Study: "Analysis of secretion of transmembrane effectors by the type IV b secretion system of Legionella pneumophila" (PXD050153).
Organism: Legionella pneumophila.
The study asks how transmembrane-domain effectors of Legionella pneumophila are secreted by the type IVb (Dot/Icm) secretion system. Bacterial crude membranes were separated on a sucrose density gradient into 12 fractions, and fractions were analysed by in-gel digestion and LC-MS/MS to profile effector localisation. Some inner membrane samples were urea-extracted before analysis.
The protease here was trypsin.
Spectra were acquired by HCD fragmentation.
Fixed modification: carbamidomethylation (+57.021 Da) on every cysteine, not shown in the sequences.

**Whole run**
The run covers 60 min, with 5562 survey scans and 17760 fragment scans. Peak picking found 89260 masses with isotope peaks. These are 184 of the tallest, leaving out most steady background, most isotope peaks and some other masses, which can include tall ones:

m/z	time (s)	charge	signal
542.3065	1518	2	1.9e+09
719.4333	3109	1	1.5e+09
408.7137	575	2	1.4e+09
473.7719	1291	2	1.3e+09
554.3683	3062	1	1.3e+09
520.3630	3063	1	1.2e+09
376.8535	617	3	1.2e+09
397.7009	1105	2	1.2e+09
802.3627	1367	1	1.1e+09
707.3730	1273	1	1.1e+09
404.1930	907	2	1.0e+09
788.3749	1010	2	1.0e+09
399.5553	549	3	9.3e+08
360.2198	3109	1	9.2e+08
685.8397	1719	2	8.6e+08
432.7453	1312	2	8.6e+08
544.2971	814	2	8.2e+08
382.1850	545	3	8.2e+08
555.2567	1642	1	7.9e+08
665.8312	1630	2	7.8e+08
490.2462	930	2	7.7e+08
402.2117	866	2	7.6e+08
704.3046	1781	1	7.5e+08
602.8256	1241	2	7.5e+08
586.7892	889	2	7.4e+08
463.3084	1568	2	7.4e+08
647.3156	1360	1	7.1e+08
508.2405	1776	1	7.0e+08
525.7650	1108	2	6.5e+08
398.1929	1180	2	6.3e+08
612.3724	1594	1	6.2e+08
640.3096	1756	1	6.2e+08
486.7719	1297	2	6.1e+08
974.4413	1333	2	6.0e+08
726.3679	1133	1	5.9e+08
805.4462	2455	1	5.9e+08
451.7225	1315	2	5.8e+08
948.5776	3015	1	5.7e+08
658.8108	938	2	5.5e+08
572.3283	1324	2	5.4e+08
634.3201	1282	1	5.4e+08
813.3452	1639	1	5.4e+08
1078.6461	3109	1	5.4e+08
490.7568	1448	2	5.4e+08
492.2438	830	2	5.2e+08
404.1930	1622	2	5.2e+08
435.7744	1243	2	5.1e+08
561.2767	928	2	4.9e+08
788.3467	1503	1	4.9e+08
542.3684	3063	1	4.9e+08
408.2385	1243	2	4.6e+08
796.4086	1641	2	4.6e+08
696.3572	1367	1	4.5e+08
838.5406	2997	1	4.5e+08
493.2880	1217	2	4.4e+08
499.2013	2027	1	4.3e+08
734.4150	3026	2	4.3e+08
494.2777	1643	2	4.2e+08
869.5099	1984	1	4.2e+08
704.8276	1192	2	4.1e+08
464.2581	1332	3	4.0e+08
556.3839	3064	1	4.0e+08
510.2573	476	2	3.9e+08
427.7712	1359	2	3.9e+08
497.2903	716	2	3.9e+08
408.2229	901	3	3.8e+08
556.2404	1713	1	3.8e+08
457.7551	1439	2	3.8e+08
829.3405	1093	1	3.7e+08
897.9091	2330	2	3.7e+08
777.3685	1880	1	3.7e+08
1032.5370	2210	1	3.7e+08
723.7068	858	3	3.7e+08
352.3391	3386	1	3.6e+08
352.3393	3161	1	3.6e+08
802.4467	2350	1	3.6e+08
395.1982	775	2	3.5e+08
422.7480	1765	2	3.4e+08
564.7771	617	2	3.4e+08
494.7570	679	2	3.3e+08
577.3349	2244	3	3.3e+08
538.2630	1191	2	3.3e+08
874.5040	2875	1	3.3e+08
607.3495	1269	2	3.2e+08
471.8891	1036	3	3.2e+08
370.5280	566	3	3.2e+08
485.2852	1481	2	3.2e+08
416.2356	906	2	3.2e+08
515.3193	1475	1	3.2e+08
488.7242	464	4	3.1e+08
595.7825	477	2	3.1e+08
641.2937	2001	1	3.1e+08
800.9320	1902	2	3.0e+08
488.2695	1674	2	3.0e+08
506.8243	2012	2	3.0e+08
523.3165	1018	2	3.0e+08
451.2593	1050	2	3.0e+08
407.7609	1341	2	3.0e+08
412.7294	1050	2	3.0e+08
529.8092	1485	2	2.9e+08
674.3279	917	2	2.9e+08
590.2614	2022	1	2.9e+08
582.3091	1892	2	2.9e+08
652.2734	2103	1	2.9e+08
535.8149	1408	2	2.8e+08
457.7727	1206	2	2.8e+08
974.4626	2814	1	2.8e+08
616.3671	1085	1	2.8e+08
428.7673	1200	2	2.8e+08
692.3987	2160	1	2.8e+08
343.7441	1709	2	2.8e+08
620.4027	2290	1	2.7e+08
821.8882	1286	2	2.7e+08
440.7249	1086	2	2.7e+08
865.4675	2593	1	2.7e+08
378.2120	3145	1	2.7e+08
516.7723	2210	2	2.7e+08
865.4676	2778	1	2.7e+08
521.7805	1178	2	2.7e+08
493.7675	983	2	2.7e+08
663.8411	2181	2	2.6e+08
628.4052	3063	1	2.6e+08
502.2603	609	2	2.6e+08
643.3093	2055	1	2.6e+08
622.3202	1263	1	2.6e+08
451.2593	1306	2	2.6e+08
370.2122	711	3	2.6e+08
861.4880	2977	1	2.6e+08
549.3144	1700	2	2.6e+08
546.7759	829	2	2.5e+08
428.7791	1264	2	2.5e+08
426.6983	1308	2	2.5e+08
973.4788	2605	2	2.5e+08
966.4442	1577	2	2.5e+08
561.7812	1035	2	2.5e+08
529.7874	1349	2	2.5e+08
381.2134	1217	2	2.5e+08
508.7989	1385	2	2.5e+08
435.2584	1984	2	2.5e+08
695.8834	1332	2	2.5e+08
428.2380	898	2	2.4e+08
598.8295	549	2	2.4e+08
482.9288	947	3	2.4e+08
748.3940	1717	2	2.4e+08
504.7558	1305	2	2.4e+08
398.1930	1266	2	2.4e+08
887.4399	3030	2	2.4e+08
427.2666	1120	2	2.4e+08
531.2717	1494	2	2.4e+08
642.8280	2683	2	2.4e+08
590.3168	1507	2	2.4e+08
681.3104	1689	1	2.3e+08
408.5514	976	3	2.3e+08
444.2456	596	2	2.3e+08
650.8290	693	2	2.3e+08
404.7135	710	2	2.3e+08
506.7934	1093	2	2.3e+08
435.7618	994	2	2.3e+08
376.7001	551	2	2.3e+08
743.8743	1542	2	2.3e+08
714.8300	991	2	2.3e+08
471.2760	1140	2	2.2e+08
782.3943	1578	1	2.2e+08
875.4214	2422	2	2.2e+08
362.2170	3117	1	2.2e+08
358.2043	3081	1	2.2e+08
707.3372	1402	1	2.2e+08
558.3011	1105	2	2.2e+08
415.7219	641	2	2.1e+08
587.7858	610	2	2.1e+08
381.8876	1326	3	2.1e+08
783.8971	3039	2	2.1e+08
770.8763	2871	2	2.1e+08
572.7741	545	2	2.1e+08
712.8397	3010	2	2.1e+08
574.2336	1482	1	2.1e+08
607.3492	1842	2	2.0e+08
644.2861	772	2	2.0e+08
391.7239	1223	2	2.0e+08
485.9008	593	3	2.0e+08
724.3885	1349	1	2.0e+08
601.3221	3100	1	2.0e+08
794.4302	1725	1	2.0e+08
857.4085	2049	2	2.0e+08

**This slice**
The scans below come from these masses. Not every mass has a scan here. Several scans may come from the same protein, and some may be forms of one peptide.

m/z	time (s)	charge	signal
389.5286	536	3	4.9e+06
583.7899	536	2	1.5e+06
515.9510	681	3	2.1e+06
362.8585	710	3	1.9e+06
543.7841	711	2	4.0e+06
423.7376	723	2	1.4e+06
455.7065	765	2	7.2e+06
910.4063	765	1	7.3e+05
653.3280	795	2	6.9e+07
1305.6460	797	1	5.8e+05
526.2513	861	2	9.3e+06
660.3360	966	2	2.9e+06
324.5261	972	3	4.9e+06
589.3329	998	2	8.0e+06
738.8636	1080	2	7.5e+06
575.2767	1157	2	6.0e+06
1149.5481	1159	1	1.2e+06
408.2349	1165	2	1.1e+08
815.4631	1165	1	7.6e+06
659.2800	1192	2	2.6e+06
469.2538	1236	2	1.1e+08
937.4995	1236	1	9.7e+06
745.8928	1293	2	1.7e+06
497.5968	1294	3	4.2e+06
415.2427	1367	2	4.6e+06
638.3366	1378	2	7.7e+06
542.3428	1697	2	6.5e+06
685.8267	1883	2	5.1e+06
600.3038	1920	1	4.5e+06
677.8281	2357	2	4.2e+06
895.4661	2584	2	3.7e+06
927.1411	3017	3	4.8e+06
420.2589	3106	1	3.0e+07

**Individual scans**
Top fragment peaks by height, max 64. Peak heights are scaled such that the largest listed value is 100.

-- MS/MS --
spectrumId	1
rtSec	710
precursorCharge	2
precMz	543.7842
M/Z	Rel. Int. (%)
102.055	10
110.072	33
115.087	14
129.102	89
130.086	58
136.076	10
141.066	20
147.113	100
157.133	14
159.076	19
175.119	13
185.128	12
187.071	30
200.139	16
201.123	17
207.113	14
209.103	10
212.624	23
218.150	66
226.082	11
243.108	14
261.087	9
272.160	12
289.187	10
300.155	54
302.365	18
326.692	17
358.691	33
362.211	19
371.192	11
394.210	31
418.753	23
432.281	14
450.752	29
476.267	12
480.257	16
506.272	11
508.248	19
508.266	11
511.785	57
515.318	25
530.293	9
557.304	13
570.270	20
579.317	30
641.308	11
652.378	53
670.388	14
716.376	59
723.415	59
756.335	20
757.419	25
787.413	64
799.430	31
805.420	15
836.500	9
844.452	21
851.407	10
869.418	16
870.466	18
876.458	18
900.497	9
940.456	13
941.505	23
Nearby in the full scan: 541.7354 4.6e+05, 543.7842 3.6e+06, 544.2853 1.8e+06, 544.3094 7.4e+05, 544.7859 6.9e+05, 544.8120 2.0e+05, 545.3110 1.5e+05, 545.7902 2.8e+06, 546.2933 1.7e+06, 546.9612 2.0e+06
Ranked matches:
* ADIAHM[Oxidation]TLAK - 99%
From: Ancillary SecYEG translocon subunit (NCTC12000_01670, A0A378K431)
Fragment annotation: 110.072 = immonium H, 129.102 = y(1)-H2O, 130.086 = y(1)-NH3, 147.113 = y(1), 157.133 = IA-CO internal, 159.076 = a(2), 185.128 = IA internal, 187.071 = b(2), 200.139 = y(2)-H2O, 201.123 = y(2)-NH3, 209.103 = AH internal, 218.150 = y(2), 272.160 = a(3), 300.155 = b(3), 326.692 = y(6)-CH4SO++, 358.691 = y(6)++, 362.211 = y(7)-CH4SO++, 371.192 = b(4), 394.210 = y(7)++, 418.753 = y(8)-CH4SO++, 432.281 = y(4), 450.752 = y(8)++, 476.267 = y(9)-CH4SO++, 480.257 = a(5), 508.248 = b(5), 508.266 = y(9)++, 511.785 = prec-CH4SO++, 515.318 = y(5)-CH4SO, 579.317 = y(5), 652.378 = y(6)-CH4SO, 716.376 = y(6), 723.415 = y(7)-CH4SO, 756.335 = b(7), 787.413 = y(7), 805.420 = b(8)-CH4SO, 836.500 = y(8)-CH4SO, 851.407 = b(8)-H2O, 869.418 = b(8), 876.458 = b(9)-CH4SO, 900.497 = y(8), 940.456 = b(9)

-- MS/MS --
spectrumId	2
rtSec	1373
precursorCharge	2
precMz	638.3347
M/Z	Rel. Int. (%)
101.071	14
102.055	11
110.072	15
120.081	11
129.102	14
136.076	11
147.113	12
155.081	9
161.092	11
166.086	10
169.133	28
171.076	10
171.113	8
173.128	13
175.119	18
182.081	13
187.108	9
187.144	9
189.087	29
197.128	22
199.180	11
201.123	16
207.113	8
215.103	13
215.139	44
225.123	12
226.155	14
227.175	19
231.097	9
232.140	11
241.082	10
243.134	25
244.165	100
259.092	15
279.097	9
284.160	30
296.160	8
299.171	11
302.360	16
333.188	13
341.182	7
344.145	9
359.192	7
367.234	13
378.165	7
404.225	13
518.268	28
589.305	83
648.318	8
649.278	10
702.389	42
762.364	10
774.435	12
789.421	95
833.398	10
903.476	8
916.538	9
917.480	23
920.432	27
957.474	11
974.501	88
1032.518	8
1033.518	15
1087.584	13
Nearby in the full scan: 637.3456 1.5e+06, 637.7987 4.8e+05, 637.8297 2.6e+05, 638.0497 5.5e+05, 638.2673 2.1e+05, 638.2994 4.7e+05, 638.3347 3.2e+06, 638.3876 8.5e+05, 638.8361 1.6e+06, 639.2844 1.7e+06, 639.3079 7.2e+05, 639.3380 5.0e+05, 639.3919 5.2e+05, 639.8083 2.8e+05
Ranked matches:
* TSLGQSIANATGR - 99%
From: Lon protease (lon, A0A128JGR0)
Fragment annotation: 101.071 = immonium Q, 161.092 = a(2), 171.076 = b(2)-H2O, 171.113 = LG internal, 173.128 = SL-CO internal, 175.119 = y(1), 189.087 = b(2), 201.123 = SL internal, 232.140 = y(2), 284.160 = b(3)-H2O, 299.171 = LGQ internal, 333.188 = y(3), 341.182 = b(4)-H2O, 359.192 = b(4), 404.225 = y(4), 518.268 = y(5), 589.305 = y(6), 702.389 = y(7), 789.421 = y(8), 917.480 = y(9), 957.474 = y(10)-NH3, 974.501 = y(10), 1087.584 = y(11)

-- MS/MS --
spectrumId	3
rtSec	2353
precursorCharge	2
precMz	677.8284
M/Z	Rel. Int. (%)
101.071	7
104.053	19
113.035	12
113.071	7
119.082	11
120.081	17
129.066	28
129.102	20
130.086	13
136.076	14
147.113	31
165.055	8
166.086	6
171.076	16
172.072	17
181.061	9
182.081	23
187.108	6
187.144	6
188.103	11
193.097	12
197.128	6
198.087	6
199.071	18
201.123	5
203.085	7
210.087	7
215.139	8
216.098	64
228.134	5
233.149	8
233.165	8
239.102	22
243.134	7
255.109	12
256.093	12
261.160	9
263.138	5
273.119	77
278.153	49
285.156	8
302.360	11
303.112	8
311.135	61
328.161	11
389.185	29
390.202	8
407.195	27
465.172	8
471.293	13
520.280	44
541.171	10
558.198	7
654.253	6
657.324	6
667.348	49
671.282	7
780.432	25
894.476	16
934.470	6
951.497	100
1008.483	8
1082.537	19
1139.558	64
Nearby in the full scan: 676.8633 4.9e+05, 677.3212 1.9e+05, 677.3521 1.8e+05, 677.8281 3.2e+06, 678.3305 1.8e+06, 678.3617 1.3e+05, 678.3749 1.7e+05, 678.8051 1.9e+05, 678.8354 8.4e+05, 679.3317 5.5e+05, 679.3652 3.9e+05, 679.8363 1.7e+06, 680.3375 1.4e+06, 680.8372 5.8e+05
Ranked matches:
* TNGMGNLFLEMK - 99%
From: Ancillary SecYEG translocon subunit (NCTC12000_01670, A0A378K431)
Fragment annotation: 104.053 = immonium M, 120.081 = immonium F, 129.102 = y(1)-H2O, 130.086 = y(1)-NH3, 147.113 = y(1), 172.072 = NG internal, 188.103 = a(2), 198.087 = b(2)-H2O, 199.071 = b(2)-NH3, 215.139 = LE-CO internal, 216.098 = b(2), 228.134 = NL internal, 233.165 = LF-CO internal, 243.134 = LE internal, 255.109 = b(3)-H2O, 256.093 = b(3)-NH3, 261.160 = LF internal, 273.119 = b(3), 278.153 = y(2), 285.156 = GNL internal, 303.112 = NGM internal, 389.185 = y(3)-H2O, 390.202 = FLE internal, 407.195 = y(3), 520.280 = y(4), 558.198 = b(6)-NH3, 667.348 = y(5), 671.282 = b(7)-NH3, 780.432 = y(6), 894.476 = y(7), 934.470 = y(8)-NH3, 951.497 = y(8), 1082.537 = y(9), 1139.558 = y(10)

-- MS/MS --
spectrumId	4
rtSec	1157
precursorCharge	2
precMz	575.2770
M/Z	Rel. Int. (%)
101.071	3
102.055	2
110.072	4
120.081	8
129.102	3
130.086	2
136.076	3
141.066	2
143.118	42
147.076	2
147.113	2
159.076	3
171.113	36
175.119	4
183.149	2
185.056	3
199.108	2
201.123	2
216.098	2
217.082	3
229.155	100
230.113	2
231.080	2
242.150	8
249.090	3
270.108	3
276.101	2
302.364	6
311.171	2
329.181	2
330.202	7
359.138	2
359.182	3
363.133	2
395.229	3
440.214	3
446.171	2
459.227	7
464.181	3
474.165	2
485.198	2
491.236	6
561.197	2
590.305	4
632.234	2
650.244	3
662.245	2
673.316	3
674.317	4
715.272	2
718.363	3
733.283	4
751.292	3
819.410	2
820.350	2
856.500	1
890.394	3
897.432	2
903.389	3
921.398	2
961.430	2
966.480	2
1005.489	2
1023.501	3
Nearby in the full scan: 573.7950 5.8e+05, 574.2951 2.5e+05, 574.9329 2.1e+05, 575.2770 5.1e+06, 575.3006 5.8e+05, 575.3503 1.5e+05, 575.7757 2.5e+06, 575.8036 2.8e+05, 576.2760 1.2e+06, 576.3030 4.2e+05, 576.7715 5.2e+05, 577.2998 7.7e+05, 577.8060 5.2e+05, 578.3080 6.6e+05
Ranked matches:
* AVASESQM[Oxidation]TPL - 99%
From: Ancillary SecYEG translocon subunit (NCTC12000_01670, A0A378K431)
Fragment annotation: 101.071 = immonium Q, 102.055 = immonium E, 141.066 = AS-H2O internal, 143.118 = a(2), 159.076 = AS internal, 171.113 = b(2), 199.108 = TP internal, 216.098 = SQ internal, 217.082 = SE internal, 229.155 = y(2), 231.080 = M[Oxidation]T-H2O internal, 242.150 = b(3), 249.090 = M[Oxidation]T internal, 276.101 = QM[Oxidation] internal, 311.171 = b(4)-H2O, 329.181 = b(4), 330.202 = y(3), 363.133 = SQM[Oxidation] internal, 440.214 = b(5)-H2O, 459.227 = y(4)-H2O, 464.181 = SQM[Oxidation]T internal, 673.316 = b(7), 674.317 = y(6)-H2O, 820.350 = b(8), 890.394 = y(8)-H2O, 903.389 = b(9)-H2O, 921.398 = b(9), 961.430 = y(9)-H2O

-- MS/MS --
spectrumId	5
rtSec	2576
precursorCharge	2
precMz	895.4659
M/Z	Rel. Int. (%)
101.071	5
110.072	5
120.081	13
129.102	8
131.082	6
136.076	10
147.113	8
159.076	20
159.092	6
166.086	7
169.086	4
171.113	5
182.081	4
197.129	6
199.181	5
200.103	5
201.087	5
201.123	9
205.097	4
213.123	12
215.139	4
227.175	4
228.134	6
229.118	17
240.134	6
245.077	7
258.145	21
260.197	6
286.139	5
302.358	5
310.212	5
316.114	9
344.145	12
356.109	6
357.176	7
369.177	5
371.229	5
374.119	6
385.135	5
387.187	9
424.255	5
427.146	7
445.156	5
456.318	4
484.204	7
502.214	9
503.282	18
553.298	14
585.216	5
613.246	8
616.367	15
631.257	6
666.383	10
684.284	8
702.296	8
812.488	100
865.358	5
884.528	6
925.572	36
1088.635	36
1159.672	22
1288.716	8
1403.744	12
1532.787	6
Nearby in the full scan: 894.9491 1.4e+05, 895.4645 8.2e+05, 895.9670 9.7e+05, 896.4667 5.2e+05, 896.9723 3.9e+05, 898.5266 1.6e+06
Ranked matches:
* SAVEDEAYLPVINELK - 99%
From: Ancillary SecYEG translocon subunit (NCTC12000_01670, A0A378K431)
Fragment annotation: 129.102 = y(1)-H2O, 131.082 = a(2), 136.076 = immonium Y, 147.113 = y(1), 159.076 = b(2), 171.113 = AV internal, 197.129 = PV internal, 201.087 = EA internal, 201.123 = VE-CO internal, 228.134 = IN internal, 229.118 = VE internal, 240.134 = b(3)-H2O, 245.077 = ED internal, 258.145 = b(3), 260.197 = y(2), 310.212 = LPV internal, 316.114 = DEA internal, 344.145 = VED internal, 356.109 = EDE-H2O internal, 357.176 = INE internal, 369.177 = b(4)-H2O, 371.229 = y(3)-H2O, 374.119 = EDE internal, 387.187 = b(4), 424.255 = PVIN internal, 445.156 = EDEA internal, 484.204 = b(5)-H2O, 502.214 = b(5), 503.282 = y(4), 553.298 = PVINE internal, 613.246 = b(6)-H2O, 616.367 = y(5), 631.257 = b(6), 666.383 = PVINEL internal, 684.284 = b(7)-H2O, 702.296 = b(7), 812.488 = y(7), 865.358 = b(8), 925.572 = y(8), 1088.635 = y(9), 1159.672 = y(10), 1288.716 = y(11), 1403.744 = y(12), 1532.787 = y(13)

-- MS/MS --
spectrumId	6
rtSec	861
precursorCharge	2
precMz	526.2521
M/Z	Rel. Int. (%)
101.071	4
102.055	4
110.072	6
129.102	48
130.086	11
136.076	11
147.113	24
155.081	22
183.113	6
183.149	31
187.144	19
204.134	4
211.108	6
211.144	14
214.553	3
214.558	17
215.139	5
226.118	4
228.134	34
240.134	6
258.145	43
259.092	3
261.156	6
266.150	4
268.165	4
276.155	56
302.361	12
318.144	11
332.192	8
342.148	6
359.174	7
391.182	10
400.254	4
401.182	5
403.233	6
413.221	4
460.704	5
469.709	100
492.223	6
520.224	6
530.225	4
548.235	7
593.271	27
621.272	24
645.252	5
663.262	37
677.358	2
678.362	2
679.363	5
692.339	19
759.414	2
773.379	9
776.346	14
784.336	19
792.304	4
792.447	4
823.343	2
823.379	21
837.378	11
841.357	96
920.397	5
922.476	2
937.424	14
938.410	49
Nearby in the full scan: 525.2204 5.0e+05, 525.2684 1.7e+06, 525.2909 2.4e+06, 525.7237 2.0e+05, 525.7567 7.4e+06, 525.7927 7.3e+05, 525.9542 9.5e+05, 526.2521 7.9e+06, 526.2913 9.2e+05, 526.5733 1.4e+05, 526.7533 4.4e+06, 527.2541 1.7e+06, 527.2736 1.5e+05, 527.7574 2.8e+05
Ranked matches:
* LPGYTEDEK - 99%
From: Lon protease (lon, A0A128JGR0)
Fragment annotation: 102.055 = immonium E, 129.102 = y(1)-H2O, 130.086 = y(1)-NH3, 136.076 = immonium Y, 147.113 = y(1), 155.081 = PG internal, 183.149 = a(2), 211.144 = b(2), 258.145 = y(2)-H2O, 268.165 = b(3), 276.155 = y(2), 318.144 = PGY internal, 391.182 = y(3), 413.221 = b(4)-H2O, 460.704 = y(8)-H2O++, 469.709 = y(8)++, 520.224 = y(4), 548.235 = PGYTE internal, 621.272 = y(5), 663.262 = PGYTED internal, 776.346 = b(7), 784.336 = y(6), 823.343 = y(7)-H2O, 841.357 = y(7), 920.397 = y(8)-H2O, 938.410 = y(8)

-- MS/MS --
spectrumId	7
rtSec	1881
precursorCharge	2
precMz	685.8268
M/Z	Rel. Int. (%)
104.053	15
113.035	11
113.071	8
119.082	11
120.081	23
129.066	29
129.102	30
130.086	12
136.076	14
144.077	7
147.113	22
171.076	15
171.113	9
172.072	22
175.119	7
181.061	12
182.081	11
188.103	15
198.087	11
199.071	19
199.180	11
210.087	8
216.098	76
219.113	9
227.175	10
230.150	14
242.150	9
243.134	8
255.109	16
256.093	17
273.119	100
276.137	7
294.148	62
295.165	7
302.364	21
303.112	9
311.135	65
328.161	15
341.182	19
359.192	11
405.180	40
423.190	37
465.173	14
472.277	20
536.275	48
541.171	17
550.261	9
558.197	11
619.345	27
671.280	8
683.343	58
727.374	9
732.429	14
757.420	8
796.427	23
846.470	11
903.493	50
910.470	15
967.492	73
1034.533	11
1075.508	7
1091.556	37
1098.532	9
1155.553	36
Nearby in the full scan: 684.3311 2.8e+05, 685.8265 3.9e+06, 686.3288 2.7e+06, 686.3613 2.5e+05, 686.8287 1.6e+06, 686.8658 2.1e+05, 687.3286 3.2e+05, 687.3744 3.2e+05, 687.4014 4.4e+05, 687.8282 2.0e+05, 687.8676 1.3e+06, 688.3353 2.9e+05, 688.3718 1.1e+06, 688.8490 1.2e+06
Compared with scan 3, the neutral mass is about 16.00 Da heavier. Shared peaks include that scan's b(2), b(3) and y(1). Moved by the same mass: that scan's y(2) to 294.148, y(3) to 423.190, y(4) to 536.275, y(5) to 683.343, y(6) to 796.427.
Ranked matches:
* TNGMGNLFLEM[Oxidation]K - 99%
From: Ancillary SecYEG translocon subunit (NCTC12000_01670, A0A378K431)
Fragment annotation: 104.053 = immonium M, 120.081 = immonium F, 129.102 = y(1)-H2O, 130.086 = y(1)-NH3, 144.077 = NG-CO internal, 147.113 = y(1), 172.072 = NG internal, 188.103 = a(2), 198.087 = b(2)-H2O, 199.071 = b(2)-NH3, 216.098 = b(2), 230.150 = y(2)-CH4SO, 243.134 = LE internal, 255.109 = b(3)-H2O, 256.093 = b(3)-NH3, 273.119 = b(3), 276.137 = y(2)-H2O, 294.148 = y(2), 303.112 = NGM internal, 359.192 = y(3)-CH4SO, 405.180 = y(3)-H2O, 423.190 = y(3), 472.277 = y(4)-CH4SO, 536.275 = y(4), 558.197 = b(6)-NH3, 619.345 = y(5)-CH4SO, 671.280 = b(7)-NH3, 683.343 = y(5), 732.429 = y(6)-CH4SO, 796.427 = y(6), 846.470 = y(7)-CH4SO, 903.493 = y(8)-CH4SO, 910.470 = y(7), 967.492 = y(8), 1034.533 = y(9)-CH4SO, 1091.556 = y(10)-CH4SO, 1098.532 = y(9), 1155.553 = y(10)

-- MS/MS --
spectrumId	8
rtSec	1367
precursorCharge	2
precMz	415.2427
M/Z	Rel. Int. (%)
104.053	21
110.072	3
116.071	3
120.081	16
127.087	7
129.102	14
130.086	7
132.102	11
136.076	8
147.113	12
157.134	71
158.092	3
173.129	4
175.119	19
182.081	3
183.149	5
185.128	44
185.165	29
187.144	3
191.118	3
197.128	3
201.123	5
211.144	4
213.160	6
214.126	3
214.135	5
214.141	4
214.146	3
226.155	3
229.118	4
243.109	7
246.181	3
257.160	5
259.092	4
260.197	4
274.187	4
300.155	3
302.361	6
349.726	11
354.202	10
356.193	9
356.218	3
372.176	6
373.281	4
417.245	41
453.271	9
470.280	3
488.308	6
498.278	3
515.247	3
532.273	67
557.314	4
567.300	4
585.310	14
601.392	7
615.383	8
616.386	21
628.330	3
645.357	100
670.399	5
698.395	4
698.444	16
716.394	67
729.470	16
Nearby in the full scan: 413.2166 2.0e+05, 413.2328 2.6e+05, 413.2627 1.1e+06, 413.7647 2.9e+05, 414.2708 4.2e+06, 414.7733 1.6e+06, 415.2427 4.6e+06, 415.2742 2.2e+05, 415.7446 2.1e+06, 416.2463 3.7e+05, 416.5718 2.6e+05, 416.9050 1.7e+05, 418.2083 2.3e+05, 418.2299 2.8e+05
Ranked matches:
* LAIDE[Methyl]VR - 90%
From: Ancillary SecYEG translocon subunit (NCTC12000_01670, A0A378K431)
Fragment annotation: 157.134 = a(2), 158.092 = y(1)-NH3, 175.119 = y(1), 185.128 = b(2), 201.123 = ID-CO internal, 229.118 = ID internal, 257.160 = y(2)-NH3, 259.092 = DE[Methyl] internal, 274.187 = y(2), 300.155 = AID internal, 372.176 = IDE[Methyl] internal, 417.245 = y(3), 515.247 = y(4)-NH3, 532.273 = y(4), 628.330 = y(5)-NH3, 645.357 = y(5), 716.394 = y(6)

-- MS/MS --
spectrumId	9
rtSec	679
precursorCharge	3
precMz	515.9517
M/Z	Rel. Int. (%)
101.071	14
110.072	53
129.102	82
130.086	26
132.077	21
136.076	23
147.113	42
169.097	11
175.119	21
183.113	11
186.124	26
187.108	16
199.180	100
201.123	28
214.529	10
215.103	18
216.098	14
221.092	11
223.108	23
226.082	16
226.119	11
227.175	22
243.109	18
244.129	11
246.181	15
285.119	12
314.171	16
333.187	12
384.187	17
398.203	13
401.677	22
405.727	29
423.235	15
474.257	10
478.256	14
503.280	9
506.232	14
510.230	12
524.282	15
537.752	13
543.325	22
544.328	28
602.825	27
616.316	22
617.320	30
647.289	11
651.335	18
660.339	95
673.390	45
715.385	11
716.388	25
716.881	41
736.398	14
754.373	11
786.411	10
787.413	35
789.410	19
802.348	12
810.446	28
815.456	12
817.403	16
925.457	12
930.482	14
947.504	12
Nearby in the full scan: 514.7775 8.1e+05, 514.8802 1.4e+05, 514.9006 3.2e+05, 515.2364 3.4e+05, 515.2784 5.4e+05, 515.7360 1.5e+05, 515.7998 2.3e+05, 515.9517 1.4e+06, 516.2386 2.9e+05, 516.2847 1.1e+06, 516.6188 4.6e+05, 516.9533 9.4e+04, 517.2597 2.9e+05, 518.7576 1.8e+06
Ranked matches:
* LLDKEHHGLEQVK - 99%
From: Lon protease (lon, A0A128JGR0)
Fragment annotation: 101.071 = immonium Q, 110.072 = immonium H, 129.102 = y(1)-H2O, 130.086 = y(1)-NH3, 147.113 = y(1), 199.180 = a(2), 227.175 = b(2), 244.129 = DK internal, 246.181 = y(2), 405.727 = y(7)++, 474.257 = y(8)++, 478.256 = y(12)+++, 503.280 = y(4), 510.230 = DKEH internal, 602.825 = y(10)++, 651.335 = y(11)-H2O++, 660.339 = y(11)++, 673.390 = y(6), 716.881 = y(12)++, 736.398 = b(6), 810.446 = y(7), 930.482 = b(8), 947.504 = y(8)

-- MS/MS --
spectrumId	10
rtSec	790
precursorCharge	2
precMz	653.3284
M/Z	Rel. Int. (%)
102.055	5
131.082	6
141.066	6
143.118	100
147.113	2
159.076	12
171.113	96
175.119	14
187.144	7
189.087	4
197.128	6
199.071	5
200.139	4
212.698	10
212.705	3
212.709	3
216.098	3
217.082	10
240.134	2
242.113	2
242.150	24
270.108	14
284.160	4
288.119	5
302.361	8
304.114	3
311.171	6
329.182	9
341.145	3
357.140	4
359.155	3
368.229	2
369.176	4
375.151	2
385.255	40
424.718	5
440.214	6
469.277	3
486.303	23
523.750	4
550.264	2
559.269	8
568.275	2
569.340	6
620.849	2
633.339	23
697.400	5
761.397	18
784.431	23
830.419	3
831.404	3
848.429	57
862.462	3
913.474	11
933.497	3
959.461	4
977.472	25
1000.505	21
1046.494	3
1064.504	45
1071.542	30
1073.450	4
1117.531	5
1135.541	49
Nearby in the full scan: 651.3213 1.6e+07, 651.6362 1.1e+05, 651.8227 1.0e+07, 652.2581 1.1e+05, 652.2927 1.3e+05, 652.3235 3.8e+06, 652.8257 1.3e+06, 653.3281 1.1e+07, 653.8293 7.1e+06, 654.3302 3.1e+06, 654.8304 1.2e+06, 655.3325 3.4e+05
Against scan 4, this peptide measures about 156.10 Da heavier. Shared peaks include scan 4's b(2), b(3) and b(4). Moved by the same mass: that scan's y(2) to 385.255 (y(3) here), y(3) to 486.303 (y(4) here).
Ranked matches:
* AVASESQM[Oxidation]TPLR - 99%
From: Ancillary SecYEG translocon subunit (NCTC12000_01670, A0A378K431)
Fragment annotation: 102.055 = immonium E, 131.082 = AS-CO internal, 141.066 = AS-H2O internal, 143.118 = a(2), 159.076 = AS internal, 171.113 = b(2), 175.119 = y(1), 189.087 = SE-CO internal, 199.071 = SE-H2O internal, 216.098 = SQ internal, 217.082 = SE internal, 242.150 = b(3), 270.108 = ASE-H2O internal, 288.119 = ASE internal, 304.114 = SES internal, 311.171 = b(4)-H2O, 329.182 = b(4), 368.229 = y(3)-NH3, 375.151 = ASES internal, 385.255 = y(3), 424.718 = y(7)++, 440.214 = b(5)-H2O, 469.277 = y(4)-NH3, 486.303 = y(4), 523.750 = y(9)-H2O++, 559.269 = y(10)-H2O++, 568.275 = y(10)++, 569.340 = y(5)-CH4SO, 633.339 = y(5), 697.400 = y(6)-CH4SO, 761.397 = y(6), 784.431 = y(7)-CH4SO, 830.419 = y(7)-H2O, 831.404 = y(7)-NH3, 848.429 = y(7), 913.474 = y(8)-CH4SO, 959.461 = y(8)-H2O, 977.472 = y(8), 1000.505 = y(9)-CH4SO, 1046.494 = y(9)-H2O, 1064.504 = y(9), 1071.542 = y(10)-CH4SO, 1117.531 = y(10)-H2O, 1135.541 = y(10)

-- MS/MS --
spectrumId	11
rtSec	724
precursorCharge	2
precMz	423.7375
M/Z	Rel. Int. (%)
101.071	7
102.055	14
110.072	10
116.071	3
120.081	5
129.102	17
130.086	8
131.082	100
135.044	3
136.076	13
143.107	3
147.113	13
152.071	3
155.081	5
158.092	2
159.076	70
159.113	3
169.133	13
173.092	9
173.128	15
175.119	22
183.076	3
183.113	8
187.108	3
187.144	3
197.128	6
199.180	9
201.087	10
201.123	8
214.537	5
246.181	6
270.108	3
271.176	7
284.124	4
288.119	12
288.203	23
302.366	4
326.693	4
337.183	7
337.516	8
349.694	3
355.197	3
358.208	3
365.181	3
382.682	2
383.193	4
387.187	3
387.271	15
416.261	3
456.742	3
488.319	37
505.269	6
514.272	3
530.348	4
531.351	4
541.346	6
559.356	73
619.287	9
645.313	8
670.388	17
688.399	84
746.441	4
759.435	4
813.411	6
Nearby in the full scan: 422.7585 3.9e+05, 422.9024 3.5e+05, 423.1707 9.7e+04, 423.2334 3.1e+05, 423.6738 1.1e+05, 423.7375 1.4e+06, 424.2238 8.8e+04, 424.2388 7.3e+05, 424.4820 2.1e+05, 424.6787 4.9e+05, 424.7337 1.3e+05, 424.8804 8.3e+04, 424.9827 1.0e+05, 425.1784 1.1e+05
Ranked matches:
* SAEATVIR - 99%
From: Lon protease (lon, A0A128JGR0)
Fragment annotation: 102.055 = immonium E, 131.082 = a(2), 155.081 = AT-H2O internal, 158.092 = y(1)-NH3, 159.076 = b(2), 173.092 = AT internal, 173.128 = TV-CO internal, 175.119 = y(1), 183.076 = AE-H2O internal, 183.113 = TV-H2O internal, 201.087 = AE internal, 201.123 = TV internal, 270.108 = b(3)-H2O, 271.176 = y(2)-NH3, 288.119 = b(3), 288.203 = y(2), 387.271 = y(3), 488.319 = y(4), 541.346 = y(5)-H2O, 559.356 = y(5), 670.388 = y(6)-H2O, 688.399 = y(6), 759.435 = y(7)

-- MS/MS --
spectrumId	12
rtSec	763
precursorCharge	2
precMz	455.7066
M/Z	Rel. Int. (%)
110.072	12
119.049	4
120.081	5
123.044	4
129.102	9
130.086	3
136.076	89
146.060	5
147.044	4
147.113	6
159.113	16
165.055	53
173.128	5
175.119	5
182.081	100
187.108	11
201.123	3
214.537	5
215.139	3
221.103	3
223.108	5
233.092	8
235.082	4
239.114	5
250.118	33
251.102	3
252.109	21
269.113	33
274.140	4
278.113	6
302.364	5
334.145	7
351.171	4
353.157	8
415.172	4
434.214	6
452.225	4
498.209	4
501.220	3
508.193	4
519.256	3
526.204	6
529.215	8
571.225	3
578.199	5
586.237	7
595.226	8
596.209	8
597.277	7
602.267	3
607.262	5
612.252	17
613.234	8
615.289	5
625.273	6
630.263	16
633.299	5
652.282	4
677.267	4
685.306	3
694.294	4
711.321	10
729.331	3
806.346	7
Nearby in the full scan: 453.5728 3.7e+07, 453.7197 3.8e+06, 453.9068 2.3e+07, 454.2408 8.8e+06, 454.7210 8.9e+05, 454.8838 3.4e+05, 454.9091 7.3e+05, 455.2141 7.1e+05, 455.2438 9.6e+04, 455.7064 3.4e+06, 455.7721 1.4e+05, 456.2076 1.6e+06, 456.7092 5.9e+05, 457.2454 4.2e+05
Ranked matches:
* NYNHTVY - 98%
From: Ancillary SecYEG translocon subunit (NCTC12000_01670, A0A378K431)
Fragment annotation: 110.072 = immonium H, 136.076 = immonium Y, 173.128 = TV-CO internal, 182.081 = y(1), 201.123 = TV internal, 221.103 = HT-H2O internal, 239.114 = HT internal, 250.118 = a(2), 252.109 = NH internal, 278.113 = b(2), 353.157 = NHT internal, 415.172 = YNH internal, 452.225 = NHTV internal, 501.220 = a(4), 519.256 = y(4), 529.215 = b(4), 602.267 = a(5), 612.252 = b(5)-H2O, 613.234 = b(5)-NH3, 615.289 = y(5)-H2O, 630.263 = b(5), 633.299 = y(5), 711.321 = b(6)-H2O, 729.331 = b(6)

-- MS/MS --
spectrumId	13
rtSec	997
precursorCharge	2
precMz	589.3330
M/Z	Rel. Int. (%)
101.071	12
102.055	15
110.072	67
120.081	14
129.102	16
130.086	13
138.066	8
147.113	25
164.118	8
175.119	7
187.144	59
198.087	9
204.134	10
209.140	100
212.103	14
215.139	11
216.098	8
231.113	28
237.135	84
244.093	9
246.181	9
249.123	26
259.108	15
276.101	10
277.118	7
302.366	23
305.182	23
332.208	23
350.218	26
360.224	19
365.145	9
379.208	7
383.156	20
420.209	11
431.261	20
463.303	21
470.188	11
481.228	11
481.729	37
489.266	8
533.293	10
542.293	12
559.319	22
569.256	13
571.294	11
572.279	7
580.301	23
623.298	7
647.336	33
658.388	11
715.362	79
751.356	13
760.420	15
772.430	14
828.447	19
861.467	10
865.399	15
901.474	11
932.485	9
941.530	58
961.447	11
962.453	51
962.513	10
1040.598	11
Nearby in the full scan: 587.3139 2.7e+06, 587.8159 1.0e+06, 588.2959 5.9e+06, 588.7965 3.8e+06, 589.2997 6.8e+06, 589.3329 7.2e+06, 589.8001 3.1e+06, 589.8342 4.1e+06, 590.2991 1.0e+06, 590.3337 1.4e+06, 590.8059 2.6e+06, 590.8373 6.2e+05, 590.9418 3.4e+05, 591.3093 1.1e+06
Ranked matches:
* HVIIPEENVK - 50%
* HVLIPEENVK - 50%
I/L variants: identical fragment masses.
From: Lon protease (lon, A0A128JGR0)
Fragment annotation, taking the likeliest candidate: 102.055 = immonium E, 110.072 = immonium H, 129.102 = y(1)-H2O, 130.086 = y(1)-NH3, 147.113 = y(1), 209.140 = a(2), 216.098 = EN-CO internal, 237.135 = b(2), 244.093 = EN internal, 246.181 = y(2), 332.208 = b(3)-H2O, 350.218 = b(3), 360.224 = y(3), 463.303 = b(4), 470.188 = PEEN internal, 489.266 = y(4), 569.256 = PEENV internal, 715.362 = y(6), 828.447 = y(7), 932.485 = b(8), 941.530 = y(8), 1040.598 = y(9)

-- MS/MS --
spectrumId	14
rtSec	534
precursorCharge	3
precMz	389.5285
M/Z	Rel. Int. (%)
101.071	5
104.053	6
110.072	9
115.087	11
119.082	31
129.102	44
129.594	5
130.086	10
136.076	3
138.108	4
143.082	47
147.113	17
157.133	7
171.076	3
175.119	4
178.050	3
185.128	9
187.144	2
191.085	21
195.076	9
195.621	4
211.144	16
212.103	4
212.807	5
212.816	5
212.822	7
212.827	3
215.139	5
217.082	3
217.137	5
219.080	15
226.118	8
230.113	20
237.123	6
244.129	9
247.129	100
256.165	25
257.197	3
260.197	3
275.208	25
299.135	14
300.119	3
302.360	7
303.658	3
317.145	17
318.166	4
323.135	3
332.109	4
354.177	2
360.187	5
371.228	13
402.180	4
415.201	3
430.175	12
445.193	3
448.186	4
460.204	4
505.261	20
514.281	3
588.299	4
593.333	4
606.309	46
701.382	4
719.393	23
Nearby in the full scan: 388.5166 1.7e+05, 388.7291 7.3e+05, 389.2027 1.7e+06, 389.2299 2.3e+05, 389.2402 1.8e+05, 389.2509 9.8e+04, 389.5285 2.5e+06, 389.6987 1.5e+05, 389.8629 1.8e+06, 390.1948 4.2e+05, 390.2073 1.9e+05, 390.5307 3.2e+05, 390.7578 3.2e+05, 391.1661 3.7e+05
Ranked matches:
* TQSMITDDKK - 99%
From: Ancillary SecYEG translocon subunit (NCTC12000_01670, A0A378K431)
Fragment annotation: 101.071 = immonium Q, 104.053 = immonium M, 129.102 = y(1)-H2O, 129.594 = y(2)-NH3++, 130.086 = y(1)-NH3, 138.108 = y(2)++, 147.113 = y(1), 195.621 = y(3)++, 212.103 = b(2)-H2O, 230.113 = b(2), 244.129 = y(4)-H2O++, 257.197 = y(2)-H2O, 275.208 = y(2), 299.135 = b(3)-H2O, 300.119 = b(3)-NH3, 303.658 = y(5)++, 317.145 = b(3), 332.109 = TDD internal, 430.175 = b(4)-H2O, 445.193 = ITDD internal, 448.186 = b(4), 460.204 = TDDK internal, 505.261 = y(4), 588.299 = y(5)-H2O, 606.309 = y(5), 701.382 = y(6)-H2O, 719.393 = y(6)

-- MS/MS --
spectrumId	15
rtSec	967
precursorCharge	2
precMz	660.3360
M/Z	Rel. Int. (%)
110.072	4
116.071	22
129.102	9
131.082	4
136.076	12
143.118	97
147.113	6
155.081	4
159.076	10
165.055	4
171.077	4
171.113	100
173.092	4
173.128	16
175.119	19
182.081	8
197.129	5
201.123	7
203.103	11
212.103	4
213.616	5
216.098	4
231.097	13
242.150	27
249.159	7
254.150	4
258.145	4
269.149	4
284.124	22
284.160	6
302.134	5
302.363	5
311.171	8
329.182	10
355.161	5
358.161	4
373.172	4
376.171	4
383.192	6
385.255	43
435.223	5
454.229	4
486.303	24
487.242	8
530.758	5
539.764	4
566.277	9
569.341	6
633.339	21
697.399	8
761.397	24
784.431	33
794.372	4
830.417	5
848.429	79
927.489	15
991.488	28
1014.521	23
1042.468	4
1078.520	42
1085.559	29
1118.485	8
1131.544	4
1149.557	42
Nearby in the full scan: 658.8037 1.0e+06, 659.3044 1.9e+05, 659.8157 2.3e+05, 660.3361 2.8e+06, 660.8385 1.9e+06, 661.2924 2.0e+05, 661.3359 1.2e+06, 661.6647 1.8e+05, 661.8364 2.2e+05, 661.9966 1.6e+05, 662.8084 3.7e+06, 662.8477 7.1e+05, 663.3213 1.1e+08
Against scan 10, this peptide measures about 14.02 Da heavier. Shared peaks include that scan's b(3), b(4), y(1), y(3), y(4), y(5), y(6) and y(7). Shifted by that mass: that scan's y(8) to 991.488, y(9) to 1078.520, y(10) to 1149.557.
Ranked matches:
* AVASE[Methyl]SQM[Oxidation]TPLR - 90%
From: Ancillary SecYEG translocon subunit (NCTC12000_01670, A0A378K431)
Fragment annotation: 131.082 = AS-CO internal, 143.118 = a(2), 159.076 = AS internal, 171.113 = b(2), 175.119 = y(1), 203.103 = SE[Methyl]-CO internal, 216.098 = SQ internal, 231.097 = SE[Methyl] internal, 242.150 = b(3), 258.145 = VAS internal, 284.124 = ASE[Methyl]-H2O internal, 302.134 = ASE[Methyl] internal, 311.171 = b(4)-H2O, 329.182 = b(4), 385.255 = y(3), 454.229 = b(5)-H2O, 486.303 = y(4), 487.242 = y(8)-H2O++, 530.758 = y(9)-H2O++, 539.764 = y(9)++, 566.277 = y(10)-H2O++, 569.341 = y(5)-CH4SO, 633.339 = y(5), 697.399 = y(6)-CH4SO, 761.397 = y(6), 784.431 = y(7)-CH4SO, 830.417 = y(7)-H2O, 848.429 = y(7), 927.489 = y(8)-CH4SO, 991.488 = y(8), 1014.521 = y(9)-CH4SO, 1078.520 = y(9), 1085.559 = y(10)-CH4SO, 1131.544 = y(10)-H2O, 1149.557 = y(10)

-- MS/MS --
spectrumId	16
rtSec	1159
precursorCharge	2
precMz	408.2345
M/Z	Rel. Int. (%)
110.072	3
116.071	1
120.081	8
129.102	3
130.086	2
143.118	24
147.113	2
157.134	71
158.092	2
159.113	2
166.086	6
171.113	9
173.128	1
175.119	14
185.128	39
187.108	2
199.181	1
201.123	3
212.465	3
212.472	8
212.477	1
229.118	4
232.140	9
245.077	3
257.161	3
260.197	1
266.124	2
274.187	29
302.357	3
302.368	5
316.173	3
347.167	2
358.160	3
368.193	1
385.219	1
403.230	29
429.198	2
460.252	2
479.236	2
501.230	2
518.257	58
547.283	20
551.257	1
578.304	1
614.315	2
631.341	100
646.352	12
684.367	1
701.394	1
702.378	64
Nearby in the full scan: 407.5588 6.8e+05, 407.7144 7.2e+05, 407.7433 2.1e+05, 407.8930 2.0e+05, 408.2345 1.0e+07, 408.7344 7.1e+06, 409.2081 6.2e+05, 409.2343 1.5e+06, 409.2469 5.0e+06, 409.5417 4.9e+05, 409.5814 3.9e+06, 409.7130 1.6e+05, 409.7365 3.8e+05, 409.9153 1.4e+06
Compared with scan 8, the neutral mass is about 14.02 Da lighter. Recurring here: scan 8's b(2), y(1) and y(2). Moved by the same mass: scan 8's y(3) to 403.230, y(4) to 518.257, y(5) to 631.341, y(6) to 702.378.
Ranked matches:
* LAIDEVR - 99%
From: Ancillary SecYEG translocon subunit (NCTC12000_01670, A0A378K431)
Fragment annotation: 157.134 = a(2), 158.092 = y(1)-NH3, 175.119 = y(1), 185.128 = b(2), 201.123 = ID-CO internal, 229.118 = ID internal, 245.077 = DE internal, 257.161 = y(2)-NH3, 274.187 = y(2), 316.173 = y(5)++, 358.160 = IDE internal, 385.219 = y(3)-H2O, 403.230 = y(3), 429.198 = AIDE internal, 501.230 = y(4)-NH3, 518.257 = y(4), 614.315 = y(5)-NH3, 631.341 = y(5), 684.367 = y(6)-H2O, 702.378 = y(6)

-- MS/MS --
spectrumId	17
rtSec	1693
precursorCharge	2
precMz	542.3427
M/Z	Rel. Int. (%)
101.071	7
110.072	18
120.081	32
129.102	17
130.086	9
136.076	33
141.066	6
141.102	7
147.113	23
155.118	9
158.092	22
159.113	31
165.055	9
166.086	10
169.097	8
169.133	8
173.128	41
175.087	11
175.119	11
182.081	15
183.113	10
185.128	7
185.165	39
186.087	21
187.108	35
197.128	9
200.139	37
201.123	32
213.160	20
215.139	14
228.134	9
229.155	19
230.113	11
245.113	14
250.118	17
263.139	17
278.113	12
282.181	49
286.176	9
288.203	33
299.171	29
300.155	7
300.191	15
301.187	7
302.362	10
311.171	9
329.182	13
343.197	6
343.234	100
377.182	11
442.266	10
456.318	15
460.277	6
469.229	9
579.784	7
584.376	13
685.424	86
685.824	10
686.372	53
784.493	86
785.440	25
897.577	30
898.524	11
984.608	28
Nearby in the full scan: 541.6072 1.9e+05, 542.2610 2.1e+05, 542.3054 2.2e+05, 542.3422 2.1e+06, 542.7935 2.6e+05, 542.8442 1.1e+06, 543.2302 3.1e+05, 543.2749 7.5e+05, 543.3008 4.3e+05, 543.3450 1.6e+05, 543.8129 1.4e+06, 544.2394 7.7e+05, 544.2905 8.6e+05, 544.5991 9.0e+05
Ranked matches:
* VSIVTQIPVK - 99%
From: Lon protease (lon, A0A128JGR0)
Fragment annotation: 101.071 = immonium Q, 129.102 = y(1)-H2O, 130.086 = y(1)-NH3, 147.113 = y(1), 159.113 = a(2), 169.097 = b(2)-H2O, 169.133 = PV-CO internal, 173.128 = SI-CO internal, 183.113 = SI-H2O internal, 185.165 = IV-CO internal, 187.108 = b(2), 197.128 = PV internal, 201.123 = SI internal, 213.160 = IV internal, 229.155 = y(2)-NH3, 230.113 = TQ internal, 282.181 = b(3)-H2O, 300.191 = b(3), 311.171 = VTQ-H2O internal, 329.182 = VTQ internal, 343.197 = TQI internal, 343.234 = y(3), 442.266 = IVTQ internal, 456.318 = y(4), 584.376 = y(5), 685.424 = y(6), 784.493 = y(7), 897.577 = y(8), 984.608 = y(9)

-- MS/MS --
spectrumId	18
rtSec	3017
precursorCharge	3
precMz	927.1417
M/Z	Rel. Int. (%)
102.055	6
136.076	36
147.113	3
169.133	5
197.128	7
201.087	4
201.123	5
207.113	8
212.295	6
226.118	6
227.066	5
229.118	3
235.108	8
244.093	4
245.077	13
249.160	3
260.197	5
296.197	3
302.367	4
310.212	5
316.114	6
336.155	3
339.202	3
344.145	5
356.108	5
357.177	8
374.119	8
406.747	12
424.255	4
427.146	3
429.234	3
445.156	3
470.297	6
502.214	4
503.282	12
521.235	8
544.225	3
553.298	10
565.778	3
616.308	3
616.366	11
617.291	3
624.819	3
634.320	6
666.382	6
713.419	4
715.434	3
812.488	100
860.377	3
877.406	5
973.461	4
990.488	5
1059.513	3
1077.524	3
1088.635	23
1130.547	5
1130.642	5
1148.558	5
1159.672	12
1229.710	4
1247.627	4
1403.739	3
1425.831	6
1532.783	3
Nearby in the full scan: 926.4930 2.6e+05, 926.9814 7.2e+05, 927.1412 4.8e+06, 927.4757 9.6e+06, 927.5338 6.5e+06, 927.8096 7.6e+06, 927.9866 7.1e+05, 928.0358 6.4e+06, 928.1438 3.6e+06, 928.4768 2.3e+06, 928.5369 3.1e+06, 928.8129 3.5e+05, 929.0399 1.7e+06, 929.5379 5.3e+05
Compared with scan 5, the neutral mass is about 989.49 Da heavier. Recurring here: scan 5's y(2), y(4), y(5), y(7), y(9), y(10), y(12) and y(13). Shifted by that mass: that scan's b(2) to 1148.558 (b(11) here), b(3) to 1247.627 (b(12) here).
Ranked matches:
* AYTNALNELSAVEDEAYLPVINELK - 99%
From: Ancillary SecYEG translocon subunit (NCTC12000_01670, A0A378K431)
Fragment annotation: 102.055 = immonium E, 136.076 = immonium Y, 147.113 = y(1), 169.133 = PV-CO internal, 197.128 = PV internal, 201.087 = EA internal, 201.123 = LS internal, 207.113 = a(2), 227.066 = ED-H2O internal, 229.118 = VE internal, 235.108 = b(2), 244.093 = NE internal, 245.077 = ED internal, 260.197 = y(2), 310.212 = LPV internal, 316.114 = DEA internal, 336.155 = b(3), 344.145 = VED internal, 356.108 = EDE-H2O internal, 357.177 = LNE internal, 374.119 = EDE internal, 406.747 = y(7)++, 424.255 = PVIN internal, 445.156 = EDEA internal, 503.282 = y(4), 521.235 = b(5), 553.298 = PVINE internal, 616.308 = b(6)-H2O, 616.366 = y(5), 617.291 = b(6)-NH3, 634.320 = b(6), 666.382 = PVINEL internal, 715.434 = y(6), 812.488 = y(7), 860.377 = b(8)-NH3, 877.406 = b(8), 973.461 = b(9)-NH3, 990.488 = b(9), 1059.513 = b(10)-H2O, 1077.524 = b(10), 1088.635 = y(9), 1130.547 = b(11)-H2O, 1148.558 = b(11), 1159.672 = y(10), 1247.627 = b(12), 1403.739 = y(12), 1532.783 = y(13)

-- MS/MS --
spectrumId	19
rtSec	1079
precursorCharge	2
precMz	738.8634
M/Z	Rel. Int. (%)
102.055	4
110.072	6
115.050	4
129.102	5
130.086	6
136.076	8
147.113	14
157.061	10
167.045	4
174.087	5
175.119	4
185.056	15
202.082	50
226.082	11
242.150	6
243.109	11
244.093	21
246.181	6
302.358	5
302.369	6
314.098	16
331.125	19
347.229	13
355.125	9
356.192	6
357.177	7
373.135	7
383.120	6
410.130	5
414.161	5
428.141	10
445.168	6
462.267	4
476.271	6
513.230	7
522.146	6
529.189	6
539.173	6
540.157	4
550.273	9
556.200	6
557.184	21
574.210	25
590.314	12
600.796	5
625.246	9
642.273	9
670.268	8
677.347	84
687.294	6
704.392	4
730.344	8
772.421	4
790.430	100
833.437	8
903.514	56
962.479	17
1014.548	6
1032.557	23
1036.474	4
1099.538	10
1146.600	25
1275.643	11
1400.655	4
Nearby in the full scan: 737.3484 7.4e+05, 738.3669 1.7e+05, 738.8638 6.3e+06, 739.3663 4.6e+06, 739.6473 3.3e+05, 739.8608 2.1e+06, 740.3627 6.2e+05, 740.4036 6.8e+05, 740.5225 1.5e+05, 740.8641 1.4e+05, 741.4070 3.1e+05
Ranked matches:
* SNENEIISNETVK - 99%
From: Lon protease (lon, A0A128JGR0)
Fragment annotation: 102.055 = immonium E, 129.102 = y(1)-H2O, 130.086 = y(1)-NH3, 147.113 = y(1), 174.087 = a(2), 185.056 = b(2)-NH3, 202.082 = b(2), 226.082 = NE-H2O internal, 244.093 = NE internal, 246.181 = y(2), 314.098 = b(3)-NH3, 331.125 = b(3), 347.229 = y(3), 355.125 = ENE-H2O internal, 357.177 = NEI internal, 373.135 = ENE internal, 428.141 = b(4)-NH3, 445.168 = b(4), 476.271 = y(4), 556.200 = b(5)-H2O, 557.184 = b(5)-NH3, 574.210 = b(5), 590.314 = y(5), 670.268 = b(6)-NH3, 677.347 = y(6), 687.294 = b(6), 730.344 = prec-NH3++, 772.421 = y(7)-H2O, 790.430 = y(7), 903.514 = y(8), 1014.548 = y(9)-H2O, 1032.557 = y(9), 1146.600 = y(10), 1275.643 = y(11)

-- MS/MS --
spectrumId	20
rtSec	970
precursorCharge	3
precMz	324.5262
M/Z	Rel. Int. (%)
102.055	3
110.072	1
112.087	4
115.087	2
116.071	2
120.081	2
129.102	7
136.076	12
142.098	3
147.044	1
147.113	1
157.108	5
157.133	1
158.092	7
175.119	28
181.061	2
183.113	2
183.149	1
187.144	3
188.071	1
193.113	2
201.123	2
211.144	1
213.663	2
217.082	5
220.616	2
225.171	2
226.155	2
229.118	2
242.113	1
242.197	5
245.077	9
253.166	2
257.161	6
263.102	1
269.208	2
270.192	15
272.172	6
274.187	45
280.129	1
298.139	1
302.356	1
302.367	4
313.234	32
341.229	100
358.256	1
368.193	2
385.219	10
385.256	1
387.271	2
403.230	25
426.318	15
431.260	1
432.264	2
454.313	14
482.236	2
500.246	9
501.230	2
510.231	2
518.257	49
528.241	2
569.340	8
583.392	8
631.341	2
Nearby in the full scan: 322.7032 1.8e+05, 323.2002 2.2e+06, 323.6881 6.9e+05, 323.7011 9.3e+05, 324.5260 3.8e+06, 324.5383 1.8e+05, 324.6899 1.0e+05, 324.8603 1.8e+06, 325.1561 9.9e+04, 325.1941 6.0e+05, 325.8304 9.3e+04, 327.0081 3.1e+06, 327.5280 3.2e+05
Relative to scan 16, the neutral mass is about 156.10 Da heavier. The peaks in common include that scan's y(1), y(2), y(3), y(4) and y(5). Shifted by that mass: scan 16's b(2) to 341.229 (b(3) here).
Ranked matches:
* RLAIDEVR - 99%
From: Ancillary SecYEG translocon subunit (NCTC12000_01670, A0A378K431)
Fragment annotation: 102.055 = immonium E, 112.087 = immonium R-NH3, 157.108 = y(1)-H2O, 158.092 = y(1)-NH3, 175.119 = y(1), 193.113 = y(3)-H2O++, 201.123 = ID-CO internal, 217.082 = DE-CO internal, 229.118 = ID internal, 242.197 = a(2), 245.077 = DE internal, 253.166 = b(2)-NH3, 257.161 = y(2)-NH3, 270.192 = b(2), 274.187 = y(2), 313.234 = a(3), 341.229 = b(3), 385.219 = y(3)-H2O, 403.230 = y(3), 426.318 = a(4), 454.313 = b(4), 500.246 = y(4)-H2O, 501.230 = y(4)-NH3, 518.257 = y(4), 569.340 = b(5), 631.341 = y(5)

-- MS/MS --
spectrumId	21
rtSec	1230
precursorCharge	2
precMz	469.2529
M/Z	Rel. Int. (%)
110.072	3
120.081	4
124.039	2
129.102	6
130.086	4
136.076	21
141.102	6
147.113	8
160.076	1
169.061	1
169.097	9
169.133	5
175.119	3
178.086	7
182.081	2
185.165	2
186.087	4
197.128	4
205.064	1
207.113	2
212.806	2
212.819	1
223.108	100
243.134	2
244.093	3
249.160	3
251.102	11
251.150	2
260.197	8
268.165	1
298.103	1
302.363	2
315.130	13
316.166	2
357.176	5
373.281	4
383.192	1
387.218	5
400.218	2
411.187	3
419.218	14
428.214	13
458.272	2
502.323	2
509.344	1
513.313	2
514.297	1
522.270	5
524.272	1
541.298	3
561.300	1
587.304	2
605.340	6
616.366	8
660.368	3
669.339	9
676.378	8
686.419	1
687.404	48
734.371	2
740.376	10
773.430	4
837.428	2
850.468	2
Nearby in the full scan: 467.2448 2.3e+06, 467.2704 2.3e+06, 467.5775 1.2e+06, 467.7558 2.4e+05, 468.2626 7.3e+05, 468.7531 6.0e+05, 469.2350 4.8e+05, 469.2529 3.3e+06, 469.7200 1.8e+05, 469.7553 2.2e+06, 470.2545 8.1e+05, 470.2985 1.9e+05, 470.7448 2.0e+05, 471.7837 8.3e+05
Ranked matches:
* SYANELIK - 99%
From: Ancillary SecYEG translocon subunit (NCTC12000_01670, A0A378K431)
Fragment annotation: 129.102 = y(1)-H2O, 130.086 = y(1)-NH3, 136.076 = immonium Y, 147.113 = y(1), 186.087 = AN internal, 223.108 = a(2), 243.134 = EL internal, 244.093 = NE internal, 251.102 = b(2), 260.197 = y(2), 315.130 = ANE internal, 357.176 = NEL internal, 373.281 = y(3), 428.214 = ANEL internal, 502.323 = y(4), 616.366 = y(5), 687.404 = y(6), 850.468 = y(7)

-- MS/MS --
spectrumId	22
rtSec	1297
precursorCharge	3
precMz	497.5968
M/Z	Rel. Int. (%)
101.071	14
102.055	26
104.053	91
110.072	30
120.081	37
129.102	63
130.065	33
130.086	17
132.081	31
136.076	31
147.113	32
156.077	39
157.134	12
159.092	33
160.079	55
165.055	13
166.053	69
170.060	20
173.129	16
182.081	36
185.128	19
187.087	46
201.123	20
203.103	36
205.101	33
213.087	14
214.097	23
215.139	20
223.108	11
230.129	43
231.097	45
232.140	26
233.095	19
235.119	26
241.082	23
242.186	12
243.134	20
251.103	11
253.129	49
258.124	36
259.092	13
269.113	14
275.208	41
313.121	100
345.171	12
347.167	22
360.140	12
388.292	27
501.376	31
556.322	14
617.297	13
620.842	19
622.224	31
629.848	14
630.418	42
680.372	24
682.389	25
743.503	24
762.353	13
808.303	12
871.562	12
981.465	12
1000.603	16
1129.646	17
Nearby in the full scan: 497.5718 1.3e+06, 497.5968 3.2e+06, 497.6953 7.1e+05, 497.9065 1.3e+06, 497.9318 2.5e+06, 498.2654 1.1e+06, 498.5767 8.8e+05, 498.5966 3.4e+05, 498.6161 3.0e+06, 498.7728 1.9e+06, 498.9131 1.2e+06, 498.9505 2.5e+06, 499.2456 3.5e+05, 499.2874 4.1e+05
Ranked matches:
* MTEEEQLEIIKK - 99%
From: Ancillary SecYEG translocon subunit (NCTC12000_01670, A0A378K431)
Fragment annotation: 101.071 = immonium Q, 102.055 = immonium E, 104.053 = immonium M, 129.102 = y(1)-H2O, 130.086 = y(1)-NH3, 147.113 = y(1), 205.101 = a(2), 233.095 = b(2), 275.208 = y(2), 360.140 = TEE internal, 388.292 = y(3), 501.376 = y(4), 556.322 = y(9)-H2O++, 620.842 = y(10)-H2O++, 629.848 = y(10)++, 630.418 = y(5), 680.372 = y(11)++, 743.503 = y(6), 871.562 = y(7), 1000.603 = y(8), 1129.646 = y(9)

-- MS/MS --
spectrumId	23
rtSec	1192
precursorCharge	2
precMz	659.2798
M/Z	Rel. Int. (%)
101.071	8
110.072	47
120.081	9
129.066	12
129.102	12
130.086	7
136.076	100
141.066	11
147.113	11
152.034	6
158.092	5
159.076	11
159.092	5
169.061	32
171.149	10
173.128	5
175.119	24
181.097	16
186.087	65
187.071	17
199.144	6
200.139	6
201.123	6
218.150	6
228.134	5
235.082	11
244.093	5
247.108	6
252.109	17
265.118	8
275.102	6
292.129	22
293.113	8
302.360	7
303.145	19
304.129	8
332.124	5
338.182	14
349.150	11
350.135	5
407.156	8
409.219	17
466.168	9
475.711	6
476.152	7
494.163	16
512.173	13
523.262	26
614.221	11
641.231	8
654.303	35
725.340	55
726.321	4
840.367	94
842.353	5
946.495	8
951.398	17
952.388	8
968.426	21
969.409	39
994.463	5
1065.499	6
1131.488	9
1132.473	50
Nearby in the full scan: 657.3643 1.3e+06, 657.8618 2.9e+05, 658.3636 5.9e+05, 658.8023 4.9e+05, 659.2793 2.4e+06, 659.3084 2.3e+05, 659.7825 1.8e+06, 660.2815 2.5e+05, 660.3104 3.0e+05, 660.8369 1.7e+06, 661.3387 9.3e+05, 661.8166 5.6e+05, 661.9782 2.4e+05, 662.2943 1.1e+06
Ranked matches:
* GQYQ[Deamidated]DAMNAYR - 98%
From: Ancillary SecYEG translocon subunit (NCTC12000_01670, A0A378K431)
Fragment annotation: 101.071 = immonium Q, 136.076 = immonium Y, 158.092 = a(2), 159.076 = DA-CO internal, 169.061 = b(2)-NH3, 175.119 = y(1), 186.087 = b(2), 187.071 = DA internal, 265.118 = YQ[Deamidated]-CO internal, 292.129 = QY internal, 293.113 = YQ[Deamidated] internal, 332.124 = b(3)-NH3, 338.182 = y(2), 349.150 = b(3), 409.219 = y(3), 523.262 = y(4), 654.303 = y(5), 725.340 = y(6), 840.367 = y(7), 951.398 = y(8)-H2O, 952.388 = y(8)-NH3, 969.409 = y(8), 1132.473 = y(9)

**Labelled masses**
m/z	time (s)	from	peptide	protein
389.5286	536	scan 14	TQSMITDDKK	Ancillary SecYEG translocon subunit (A0A378K431)
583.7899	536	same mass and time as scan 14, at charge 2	TQSMITDDKK	Ancillary SecYEG translocon subunit (A0A378K431)
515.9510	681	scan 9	LLDKEHHGLEQVK	lon
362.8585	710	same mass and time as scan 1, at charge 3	ADIAHM[Oxidation]TLAK	Ancillary SecYEG translocon subunit (A0A378K431)
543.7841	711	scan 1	ADIAHM[Oxidation]TLAK	Ancillary SecYEG translocon subunit (A0A378K431)
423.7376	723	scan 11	SAEATVIR	lon
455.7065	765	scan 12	NYNHTVY	Ancillary SecYEG translocon subunit (A0A378K431)
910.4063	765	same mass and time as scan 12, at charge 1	NYNHTVY	Ancillary SecYEG translocon subunit (A0A378K431)
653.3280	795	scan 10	AVASESQM[Oxidation]TPLR	Ancillary SecYEG translocon subunit (A0A378K431)
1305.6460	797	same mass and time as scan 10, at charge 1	AVASESQM[Oxidation]TPLR	Ancillary SecYEG translocon subunit (A0A378K431)
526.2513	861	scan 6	LPGYTEDEK	lon
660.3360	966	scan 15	AVASE[Methyl]SQM[Oxidation]TPLR	Ancillary SecYEG translocon subunit (A0A378K431)
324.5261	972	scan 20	RLAIDEVR	Ancillary SecYEG translocon subunit (A0A378K431)
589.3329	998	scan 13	HVIIPEENVK (I or L uncertain)	lon
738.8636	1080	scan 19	SNENEIISNETVK	lon
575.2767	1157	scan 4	AVASESQM[Oxidation]TPL	Ancillary SecYEG translocon subunit (A0A378K431)
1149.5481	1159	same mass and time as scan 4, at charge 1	AVASESQM[Oxidation]TPL	Ancillary SecYEG translocon subunit (A0A378K431)
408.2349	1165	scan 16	LAIDEVR	Ancillary SecYEG translocon subunit (A0A378K431)
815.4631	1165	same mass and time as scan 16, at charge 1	LAIDEVR	Ancillary SecYEG translocon subunit (A0A378K431)
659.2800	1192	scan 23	GQYQ[Deamidated]DAMNAYR	Ancillary SecYEG translocon subunit (A0A378K431)
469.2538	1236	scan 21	SYANELIK	Ancillary SecYEG translocon subunit (A0A378K431)
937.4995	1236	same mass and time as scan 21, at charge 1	SYANELIK	Ancillary SecYEG translocon subunit (A0A378K431)
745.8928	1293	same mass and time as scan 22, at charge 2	MTEEEQLEIIKK	Ancillary SecYEG translocon subunit (A0A378K431)
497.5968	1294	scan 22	MTEEEQLEIIKK	Ancillary SecYEG translocon subunit (A0A378K431)
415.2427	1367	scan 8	LAIDE[Methyl]VR	Ancillary SecYEG translocon subunit (A0A378K431)
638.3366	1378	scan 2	TSLGQSIANATGR	lon
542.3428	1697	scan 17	VSIVTQIPVK	lon
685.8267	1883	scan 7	TNGMGNLFLEM[Oxidation]K	Ancillary SecYEG translocon subunit (A0A378K431)
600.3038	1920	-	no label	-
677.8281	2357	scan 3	TNGMGNLFLEMK	Ancillary SecYEG translocon subunit (A0A378K431)
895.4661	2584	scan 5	SAVEDEAYLPVINELK	Ancillary SecYEG translocon subunit (A0A378K431)
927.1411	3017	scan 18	AYTNALNELSAVEDEAYLPVINELK	Ancillary SecYEG translocon subunit (A0A378K431)
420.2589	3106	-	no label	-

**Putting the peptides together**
- Scans 1, 3, 4, 5, 7, 8, 10, 12, 14, 15, 16, 18, 20, 21, 22 and 23: 13 peptides of Ancillary SecYEG translocon subunit (NCTC12000_01670, A0A378K431). These scans cover residues 5-16, 74-98, 115-126, 142-166, 174-203 and 211-220 of its 224 residues.
- Scans 2, 6, 9, 11, 13, 17 and 19: 7 peptides of Lon protease (lon, A0A128JGR0). These scans cover residues 2-14, 294-301, 328-340, 372-384, 499-507, 701-710 and 745-754 of its 816 residues.